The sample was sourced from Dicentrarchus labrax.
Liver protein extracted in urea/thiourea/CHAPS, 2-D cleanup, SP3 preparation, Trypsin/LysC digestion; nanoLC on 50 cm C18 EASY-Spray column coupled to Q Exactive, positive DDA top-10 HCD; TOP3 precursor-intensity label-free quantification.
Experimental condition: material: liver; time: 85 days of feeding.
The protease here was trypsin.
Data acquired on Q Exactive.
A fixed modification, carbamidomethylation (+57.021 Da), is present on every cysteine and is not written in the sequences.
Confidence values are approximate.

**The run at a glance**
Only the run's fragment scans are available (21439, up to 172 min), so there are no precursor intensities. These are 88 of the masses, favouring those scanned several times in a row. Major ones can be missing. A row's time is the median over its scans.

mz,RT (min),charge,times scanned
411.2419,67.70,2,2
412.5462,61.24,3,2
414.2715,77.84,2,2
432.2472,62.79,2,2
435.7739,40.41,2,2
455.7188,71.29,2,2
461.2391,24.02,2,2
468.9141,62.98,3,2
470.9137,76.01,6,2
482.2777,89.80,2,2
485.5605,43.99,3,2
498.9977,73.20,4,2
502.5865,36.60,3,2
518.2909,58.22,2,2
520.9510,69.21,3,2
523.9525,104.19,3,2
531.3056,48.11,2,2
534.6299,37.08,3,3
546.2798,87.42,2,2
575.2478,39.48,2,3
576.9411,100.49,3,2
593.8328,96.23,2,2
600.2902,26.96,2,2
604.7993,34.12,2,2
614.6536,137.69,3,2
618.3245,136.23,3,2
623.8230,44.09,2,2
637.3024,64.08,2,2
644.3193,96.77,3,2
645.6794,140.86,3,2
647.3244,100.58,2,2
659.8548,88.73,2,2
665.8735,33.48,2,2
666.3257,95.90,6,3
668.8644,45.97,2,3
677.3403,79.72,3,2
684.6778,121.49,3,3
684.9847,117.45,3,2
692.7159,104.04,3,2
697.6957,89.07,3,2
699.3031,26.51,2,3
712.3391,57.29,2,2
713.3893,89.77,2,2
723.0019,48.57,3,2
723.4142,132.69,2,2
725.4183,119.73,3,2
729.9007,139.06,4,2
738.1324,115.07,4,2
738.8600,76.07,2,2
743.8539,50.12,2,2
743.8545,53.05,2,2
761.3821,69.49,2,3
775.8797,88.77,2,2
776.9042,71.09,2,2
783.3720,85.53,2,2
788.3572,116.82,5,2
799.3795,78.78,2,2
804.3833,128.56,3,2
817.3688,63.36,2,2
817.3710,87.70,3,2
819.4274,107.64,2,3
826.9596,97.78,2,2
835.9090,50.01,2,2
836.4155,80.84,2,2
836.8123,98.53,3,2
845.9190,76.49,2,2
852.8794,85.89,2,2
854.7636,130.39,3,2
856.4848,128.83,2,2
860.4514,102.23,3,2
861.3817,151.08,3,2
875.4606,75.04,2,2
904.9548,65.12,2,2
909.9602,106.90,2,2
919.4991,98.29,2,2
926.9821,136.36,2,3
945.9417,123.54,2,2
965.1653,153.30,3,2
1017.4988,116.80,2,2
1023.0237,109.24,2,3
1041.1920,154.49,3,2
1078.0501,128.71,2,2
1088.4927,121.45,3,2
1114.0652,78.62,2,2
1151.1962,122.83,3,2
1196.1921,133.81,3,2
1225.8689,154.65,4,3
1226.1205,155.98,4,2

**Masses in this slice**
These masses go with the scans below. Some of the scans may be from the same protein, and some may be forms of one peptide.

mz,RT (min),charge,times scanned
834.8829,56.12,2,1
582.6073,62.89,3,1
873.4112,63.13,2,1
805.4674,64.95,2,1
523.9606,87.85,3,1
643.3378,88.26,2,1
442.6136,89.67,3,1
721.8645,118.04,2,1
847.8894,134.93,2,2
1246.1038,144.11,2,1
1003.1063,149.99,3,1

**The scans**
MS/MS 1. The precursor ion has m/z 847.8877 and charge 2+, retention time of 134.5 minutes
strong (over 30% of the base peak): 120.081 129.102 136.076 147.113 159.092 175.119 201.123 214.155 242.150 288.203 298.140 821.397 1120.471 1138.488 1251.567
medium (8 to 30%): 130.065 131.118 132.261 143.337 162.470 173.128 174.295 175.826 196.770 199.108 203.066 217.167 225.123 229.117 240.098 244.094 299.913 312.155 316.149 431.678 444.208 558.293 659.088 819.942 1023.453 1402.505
Peak assignments:
  175.119 y1
  288.203 y2
  821.397 y6
  1023.453 y8
  1138.488 y9
  1251.567 y10
  203.066 b2
  316.149 b3
  444.208 b4
  1120.471 y9-H2O
  298.140 b3-H2O
  173.128 int. SL-CO
  201.123 int. SL
  214.155 int. LQ-CO
  229.117 int. ID
  242.150 int. LQ
  159.092 W immonium
Proposed peptides:
1) DSLQIDSDWTMDIR: 0.99
Protein: Profilin (LOC127349888, A0A8C4E2W3)

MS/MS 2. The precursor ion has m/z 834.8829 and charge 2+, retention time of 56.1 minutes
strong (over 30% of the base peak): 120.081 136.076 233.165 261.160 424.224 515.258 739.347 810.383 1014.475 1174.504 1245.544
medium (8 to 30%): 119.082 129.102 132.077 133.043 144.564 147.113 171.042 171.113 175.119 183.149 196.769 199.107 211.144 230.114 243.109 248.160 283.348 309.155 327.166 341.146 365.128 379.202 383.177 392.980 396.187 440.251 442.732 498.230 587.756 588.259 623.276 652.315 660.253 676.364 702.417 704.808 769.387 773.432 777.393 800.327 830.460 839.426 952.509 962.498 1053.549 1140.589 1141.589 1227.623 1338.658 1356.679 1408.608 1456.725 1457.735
Peak assignments:
  175.119 y1
  515.258 y4
  652.315 y5
  739.347 y6
  810.383 y7
  1014.475 y9
  1174.504 y10
  587.756 y10^2
  1245.544 y11
  623.276 y11^2
  1408.608 y12
  704.808 y12^2
  261.160 b2
  424.224 b3
  498.230 y4-NH3
  233.165 a2
  341.146 int. PNE
  365.128 int. CGF
  120.081 F immonium
  133.043 C(cam) immonium
  136.076 Y immonium
  588.259 y10^2 isotope
Proposed peptides:
1) FLYACGFASHPNER: 0.99
Protein: Vitellogenin domain-containing protein (mttp, A0A8C4GF82)
Likely co-fragmented peptide: LPTQSSTLYSNNITK (2+, m/z 833.94): y1 147.113, b2 211.144, y2 248.160, b4 440.251, y6 676.364, y7 839.426, y8 952.509, y10 1140.589, y11 1227.623, y13 1456.725

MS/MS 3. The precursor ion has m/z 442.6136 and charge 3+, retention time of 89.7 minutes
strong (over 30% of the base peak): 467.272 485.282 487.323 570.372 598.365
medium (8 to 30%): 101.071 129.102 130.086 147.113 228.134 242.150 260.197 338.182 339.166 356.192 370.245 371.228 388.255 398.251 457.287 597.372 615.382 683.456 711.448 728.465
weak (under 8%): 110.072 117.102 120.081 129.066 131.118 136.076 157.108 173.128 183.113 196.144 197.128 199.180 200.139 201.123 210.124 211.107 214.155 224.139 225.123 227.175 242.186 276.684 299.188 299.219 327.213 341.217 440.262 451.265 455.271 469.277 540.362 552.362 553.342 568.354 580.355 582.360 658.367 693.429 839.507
Peak assignments:
  147.113 y1
  260.197 y2
  388.255 y3
  487.323 y4
  615.382 y5
  728.465 y6
  327.213 b3
  398.251 b4
  485.282 b5
  598.365 b6
  711.448 b7
  839.507 b8
  129.102 y1-H2O
  130.086 y1-NH3
  242.186 y2-H2O
  370.245 y3-H2O
  371.228 y3-NH3
  467.272 b5-H2O
  580.355 b6-H2O
  299.219 a3
  457.287 a5
  570.372 a6
  683.456 a7
  173.128 int. SL-CO
  183.113 int. SL-H2O
  199.180 int. LL-CO
  200.139 int. QV-CO
  201.123 int. SL
  214.155 int. LQ-CO
  227.175 int. LL
  228.134 int. QV
  242.150 int. LQ
  341.217 int. LQV
  356.192 int. QVQ
  469.277 int. LQVQ
  101.071 Q immonium
Proposed peptides:
1) RGLASLLQVQLK: 0.99
Protein: Vitellogenin domain-containing protein (mttp, A0A8C4GF82)

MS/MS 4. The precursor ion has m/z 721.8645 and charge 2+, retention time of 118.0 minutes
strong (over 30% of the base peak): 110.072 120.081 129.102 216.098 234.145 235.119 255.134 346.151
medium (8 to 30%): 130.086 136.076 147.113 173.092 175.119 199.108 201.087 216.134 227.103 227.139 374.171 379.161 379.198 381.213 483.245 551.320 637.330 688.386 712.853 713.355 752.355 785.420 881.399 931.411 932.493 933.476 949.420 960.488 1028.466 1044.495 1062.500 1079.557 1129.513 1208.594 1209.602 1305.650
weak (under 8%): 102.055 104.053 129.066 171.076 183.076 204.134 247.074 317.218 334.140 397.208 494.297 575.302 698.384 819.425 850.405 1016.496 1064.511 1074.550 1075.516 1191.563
Peak assignments:
  147.113 y1
  234.145 y2
  381.213 y3
  494.297 y4
  551.320 y5
  698.384 y6
  785.420 y7
  932.493 y8
  1079.557 y9
  1208.594 y10
  1305.650 y11
  235.119 b2
  949.420 b8
  1062.500 b9
  129.102 y1-H2O
  130.086 y1-NH3
  216.134 y2-H2O
  346.151 b3-H2O
  931.411 b8-H2O
  1044.495 b9-H2O
  1191.563 b10-H2O
  712.853 precursor-H2O^2
  199.108 int. PE-CO
  227.103 int. PE
  374.171 int. PEF
  102.055 E immonium
  110.072 H immonium
  120.081 F immonium
  713.355 precursor-H2O^2 isotope
  1209.602 y10 isotope
Proposed peptides:
1) HPEFFSFGLFSK: 0.90
Protein: Saccharopine dehydrogenase-like oxidoreductase (LOC127351551, A0A8C4GH44)

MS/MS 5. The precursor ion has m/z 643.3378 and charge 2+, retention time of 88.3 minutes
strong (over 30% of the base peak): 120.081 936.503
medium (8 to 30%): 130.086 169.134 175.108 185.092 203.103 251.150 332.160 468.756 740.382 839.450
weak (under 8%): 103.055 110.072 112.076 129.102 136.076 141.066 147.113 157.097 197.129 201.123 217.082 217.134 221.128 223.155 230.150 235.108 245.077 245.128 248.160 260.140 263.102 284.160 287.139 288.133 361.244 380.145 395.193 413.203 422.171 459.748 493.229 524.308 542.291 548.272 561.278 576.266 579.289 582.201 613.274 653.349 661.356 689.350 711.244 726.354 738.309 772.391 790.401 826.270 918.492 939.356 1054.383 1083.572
Peak assignments:
  147.113 y1
  248.160 y2
  361.244 y3
  524.308 y4
  653.349 y5
  740.382 y6
  839.450 y7
  936.503 y8
  468.756 y8^2
  1083.572 y9
  542.291 y9^2
  203.103 b2
  129.102 y1-H2O
  130.086 y1-NH3
  230.150 y2-H2O
  918.492 y8-H2O
  459.748 y8-H2O^2
  185.092 b2-H2O
  332.160 b3-H2O
  175.108 a2
  169.134 int. PV-CO
  197.129 int. PV
  217.082 int. SE
  217.134 int. FP-CO
  245.128 int. FP
  284.160 int. PVS
  380.145 int. SEY
  413.203 int. PVSE
  493.229 int. SEYL
  576.266 int. PVSEY
  689.350 int. PVSEYL
  120.081 F immonium
  136.076 Y immonium
Proposed peptides:
1) TTFPVSEYLTK: 0.99
Protein: Vitellogenin domain-containing protein (mttp, A0A8C4GF82)

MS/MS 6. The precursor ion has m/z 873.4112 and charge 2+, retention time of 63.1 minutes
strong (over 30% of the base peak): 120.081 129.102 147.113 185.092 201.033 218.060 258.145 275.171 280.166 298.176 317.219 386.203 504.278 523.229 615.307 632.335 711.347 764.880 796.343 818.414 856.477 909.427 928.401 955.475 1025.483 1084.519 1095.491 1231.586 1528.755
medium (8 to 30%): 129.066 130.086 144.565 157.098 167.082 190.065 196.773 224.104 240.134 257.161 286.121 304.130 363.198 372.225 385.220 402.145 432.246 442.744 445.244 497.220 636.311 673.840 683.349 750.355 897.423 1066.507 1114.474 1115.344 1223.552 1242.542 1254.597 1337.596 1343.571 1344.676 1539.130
Peak assignments:
  147.113 y1
  275.171 y2
  504.278 y4
  632.335 y5
  818.414 y6
  955.475 y7
  1084.519 y8
  1231.586 y9
  1344.676 y10
  1528.755 y12
  764.880 y12^2
  218.060 b2
  402.145 b4
  928.401 b8
  1114.474 b9
  1242.542 b10
  1343.571 b11
  129.102 y1-H2O
  130.086 y1-NH3
  257.161 y2-H2O
  258.145 y2-NH3
  385.220 y3-H2O
  386.203 y3-NH3
  615.307 y5-NH3
  1066.507 y8-H2O
  497.220 b5-H2O
  190.065 a2
  157.098 int. PS-CO
  167.082 int. PS-H2O
  185.092 int. PS
  280.166 int. PSL-H2O
  298.176 int. PSL
  445.244 int. PSLF
  711.347 int. PSLFEH
  120.081 F immonium
Proposed peptides:
1) GCPSLFEHWQTQQK: 0.99
Protein: Vitellogenin domain-containing protein (mttp, A0A8C4GF82)
Likely co-fragmented peptide: SSFSNQGEICLCTSR (2+, m/z 873.38): y3 363.198, y4 523.229, y5 636.311, y6 796.343, y7 909.427, y9 1095.491, y10 1223.552, y11 1337.596

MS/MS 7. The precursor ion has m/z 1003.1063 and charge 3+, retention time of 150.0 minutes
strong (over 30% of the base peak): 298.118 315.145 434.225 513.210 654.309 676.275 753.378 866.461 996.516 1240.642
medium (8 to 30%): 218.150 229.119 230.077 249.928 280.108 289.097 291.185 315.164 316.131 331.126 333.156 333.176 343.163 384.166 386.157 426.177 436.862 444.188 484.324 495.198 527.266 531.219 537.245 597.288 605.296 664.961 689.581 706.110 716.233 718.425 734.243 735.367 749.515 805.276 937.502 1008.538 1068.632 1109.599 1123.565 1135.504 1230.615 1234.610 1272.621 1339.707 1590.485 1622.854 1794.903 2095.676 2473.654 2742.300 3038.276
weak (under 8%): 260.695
Peak assignments:
  218.150 y2
  333.176 y3
  434.225 y4
  597.288 y5
  654.309 y6
  753.378 y7
  866.461 y8
  937.502 y9
  1008.538 y10
  1123.565 y11
  316.131 b2
  444.188 b3
  531.219 b4
  1135.504 b9
  315.164 y3-H2O
  735.367 y7-H2O
  298.118 b2-H2O
  426.177 b3-H2O
  513.210 b4-H2O
  676.275 b5-H2O
  230.077 int. DN
  289.097 int. CQ
  315.145 int. WQ
  331.126 int. ADGS
  343.163 int. DNL
Proposed peptides:
1) (+42.01)-SWQSYVDNLMADGSCQDAAIVGYTDAK: 0.99
Protein: Profilin (LOC127349888, A0A8C4E2W3)

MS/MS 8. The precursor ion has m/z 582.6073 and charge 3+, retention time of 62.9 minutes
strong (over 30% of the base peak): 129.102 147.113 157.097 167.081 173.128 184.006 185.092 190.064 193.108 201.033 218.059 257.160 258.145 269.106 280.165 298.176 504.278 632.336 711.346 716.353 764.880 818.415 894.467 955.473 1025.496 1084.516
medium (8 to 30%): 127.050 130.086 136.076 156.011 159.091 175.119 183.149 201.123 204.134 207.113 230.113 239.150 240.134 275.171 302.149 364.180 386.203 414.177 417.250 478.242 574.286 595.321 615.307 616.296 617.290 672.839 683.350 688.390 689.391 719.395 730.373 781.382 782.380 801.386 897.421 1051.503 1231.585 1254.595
Same neutral mass as scan 6, in a different charge state and at about the same time. The peaks in common include scan 6's y2, y4, y5, y6, y7, y8, y9 and y12^2.
Peak assignments:
  147.113 y1
  275.171 y2
  504.278 y4
  632.336 y5
  818.415 y6
  955.473 y7
  478.242 y7^2
  1084.516 y8
  1231.585 y9
  616.296 y9^2
  672.839 y10^2
  716.353 y11^2
  764.880 y12^2
  218.059 b2
  129.102 y1-H2O
  130.086 y1-NH3
  257.160 y2-H2O
  258.145 y2-NH3
  386.203 y3-NH3
  615.307 y5-NH3
  801.386 y6-NH3
  190.064 a2
  157.097 int. PS-CO
  167.081 int. PS-H2O
  173.128 int. SL-CO
  185.092 int. PS
  201.123 int. SL
  230.113 int. QT
  280.165 int. PSL-H2O
  298.176 int. PSL
  414.177 int. FEH
  574.286 int. PSLFE
  711.346 int. PSLFEH
  159.091 W immonium
Proposed peptides:
1) GCPSLFEHWQTQQK: 0.99
Protein: Vitellogenin domain-containing protein (mttp, A0A8C4GF82)

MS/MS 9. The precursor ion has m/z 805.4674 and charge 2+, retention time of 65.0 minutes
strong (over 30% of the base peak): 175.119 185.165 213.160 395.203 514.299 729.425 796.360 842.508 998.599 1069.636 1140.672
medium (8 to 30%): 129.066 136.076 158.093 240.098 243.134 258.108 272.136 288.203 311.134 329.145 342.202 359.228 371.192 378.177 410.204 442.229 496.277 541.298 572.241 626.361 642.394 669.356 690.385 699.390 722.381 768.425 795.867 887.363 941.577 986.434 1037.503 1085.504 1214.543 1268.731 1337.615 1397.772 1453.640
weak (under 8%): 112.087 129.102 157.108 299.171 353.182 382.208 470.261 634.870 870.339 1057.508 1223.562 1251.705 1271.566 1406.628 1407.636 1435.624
Peak assignments:
  175.119 y1
  288.203 y2
  514.299 y4
  642.394 y5
  729.425 y6
  842.508 y7
  941.577 y8
  998.599 y9
  1069.636 y10
  1140.672 y11
  1268.731 y12
  634.870 y12^2
  1397.772 y13
  699.390 y13^2
  213.160 b2
  342.202 b3
  470.261 b4
  541.298 b5
  669.356 b7
  768.425 b8
  157.108 y1-H2O
  158.093 y1-NH3
  1251.705 y12-NH3
  626.361 y12-NH3^2
  690.385 y13-H2O^2
  185.165 a2
  129.066 int. AG
  240.098 int. EQ-H2O
  243.134 int. LE
  258.108 int. EQ
  299.171 int. AAGV
  311.134 int. EQA-H2O
  329.145 int. EQA
  353.182 int. LEQ-H2O
  371.192 int. LEQ
  442.229 int. LEQA
  112.087 R-NH3 immonium
Proposed peptides:
1) VLEQAAGVLSKPELR: 0.99
Protein: Saccharopine dehydrogenase-like oxidoreductase (LOC127351551, A0A8C4GH44)
Likely co-fragmented peptide: RDNGEWEVVEGYR (2+, m/z 804.87): b2 272.136, y3 395.203, b5 572.241, y6 722.381, b7 887.363, b8 986.434, y8 1037.503, b9 1085.504, b10 1214.543, y10 1223.562, b11 1271.566, y11 1337.615

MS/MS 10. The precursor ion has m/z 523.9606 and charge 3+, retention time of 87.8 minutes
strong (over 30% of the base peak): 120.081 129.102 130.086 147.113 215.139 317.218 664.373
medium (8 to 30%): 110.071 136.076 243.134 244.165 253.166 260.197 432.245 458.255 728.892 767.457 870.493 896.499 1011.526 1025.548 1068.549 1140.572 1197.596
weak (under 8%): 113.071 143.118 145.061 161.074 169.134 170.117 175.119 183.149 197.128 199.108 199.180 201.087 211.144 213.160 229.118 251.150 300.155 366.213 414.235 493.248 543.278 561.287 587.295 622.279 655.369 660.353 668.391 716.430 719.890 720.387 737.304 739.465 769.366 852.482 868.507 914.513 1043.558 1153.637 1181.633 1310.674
Peak assignments:
  147.113 y1
  260.197 y2
  317.218 y3
  432.245 y4
  561.287 y5
  660.353 y6
  870.493 y8
  664.373 y12^2
  728.892 y13^2
  243.134 b2
  300.155 b3
  1310.674 b12
  129.102 y1-H2O
  130.086 y1-NH3
  414.235 y4-H2O
  543.278 y5-H2O
  852.482 y8-H2O
  655.369 y12-H2O^2
  719.890 y13-H2O^2
  720.387 y13-NH3^2
  215.139 a2
  183.149 int. PL-CO
  211.144 int. PL
  213.160 int. LV
  229.118 int. VE
  458.255 int. GMLR
Proposed peptides:
1) LEGMLRPLVEN(+0.98)GLK: 0.99
Protein: Delta-aminolevulinic acid dehydratase (alad, A0A8P4FZ35)

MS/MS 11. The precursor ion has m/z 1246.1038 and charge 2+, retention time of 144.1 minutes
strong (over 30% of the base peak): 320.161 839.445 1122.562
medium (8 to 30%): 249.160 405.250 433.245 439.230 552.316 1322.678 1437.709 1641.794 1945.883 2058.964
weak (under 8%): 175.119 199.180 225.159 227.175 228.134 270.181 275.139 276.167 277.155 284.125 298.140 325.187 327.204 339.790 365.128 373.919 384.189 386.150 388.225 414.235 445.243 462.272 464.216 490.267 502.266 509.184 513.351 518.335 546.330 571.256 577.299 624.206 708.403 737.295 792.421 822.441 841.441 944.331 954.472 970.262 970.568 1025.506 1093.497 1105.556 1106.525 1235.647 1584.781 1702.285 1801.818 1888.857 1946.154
Peak assignments:
  175.119 y1
  276.167 y2
  439.230 y3
  552.316 y4
  708.403 y6
  839.445 y7
  954.472 y8
  1025.506 y9
  1122.562 y10
  1235.647 y11
  1322.678 y12
  1437.709 y13
  1584.781 y14
  1641.794 y15
  1801.818 y16
  1888.857 y17
  1945.883 y18
  2058.964 y19
  320.161 b3
  433.245 b4
  546.330 b5
  405.250 a4
  518.335 a5
  199.180 int. II-CO
  227.175 int. II
  249.160 int. YI-CO
  270.181 int. GVL
  277.155 int. YI
  284.125 int. PAD
  365.128 int. CGF
  571.256 int. PADMGV
Proposed peptides:
1) GVYIIGSCGFDSIPADMGVLYTR: 0.99
Protein: Saccharopine dehydrogenase-like oxidoreductase (LOC127351551, A0A8C4GH44)

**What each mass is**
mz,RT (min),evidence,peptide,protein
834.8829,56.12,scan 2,FLYACGFASHPNER,mttp
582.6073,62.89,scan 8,GCPSLFEHWQTQQK,mttp
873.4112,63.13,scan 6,GCPSLFEHWQTQQK,mttp
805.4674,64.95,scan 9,VLEQAAGVLSKPELR,Saccharopine dehydrogenase-like oxidoreductase (A0A8C4GH44)
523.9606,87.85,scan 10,LEGMLRPLVEN(+0.98)GLK,alad
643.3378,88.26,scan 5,TTFPVSEYLTK,mttp
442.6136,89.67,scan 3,RGLASLLQVQLK,mttp
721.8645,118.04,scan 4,HPEFFSFGLFSK,Saccharopine dehydrogenase-like oxidoreductase (A0A8C4GH44)
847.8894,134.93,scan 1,DSLQIDSDWTMDIR,Profilin (A0A8C4E2W3)
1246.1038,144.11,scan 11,GVYIIGSCGFDSIPADMGVLYTR,Saccharopine dehydrogenase-like oxidoreductase (A0A8C4GH44)
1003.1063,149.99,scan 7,(+42.01)-SWQSYVDNLMADGSCQDAAIVGYTDAK,Profilin (A0A8C4E2W3)

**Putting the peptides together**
- Scans 1 and 7: 2 peptides of Profilin (LOC127349888, A0A8C4E2W3). These scans cover residues 2-28 and 75-88 of its 139 residues.
- Scans 2, 3, 5, 6 and 8: 4 peptides of Vitellogenin domain-containing protein (mttp, A0A8C4GF82). These scans cover residues 152-163, 302-315, 395-408 and 835-845 of its 888 residues.
- Scans 4, 9 and 11: 3 peptides of Saccharopine dehydrogenase-like oxidoreductase (LOC127351551, A0A8C4GH44). These scans cover residues 58-72, 148-170 and 315-326 of its 427 residues.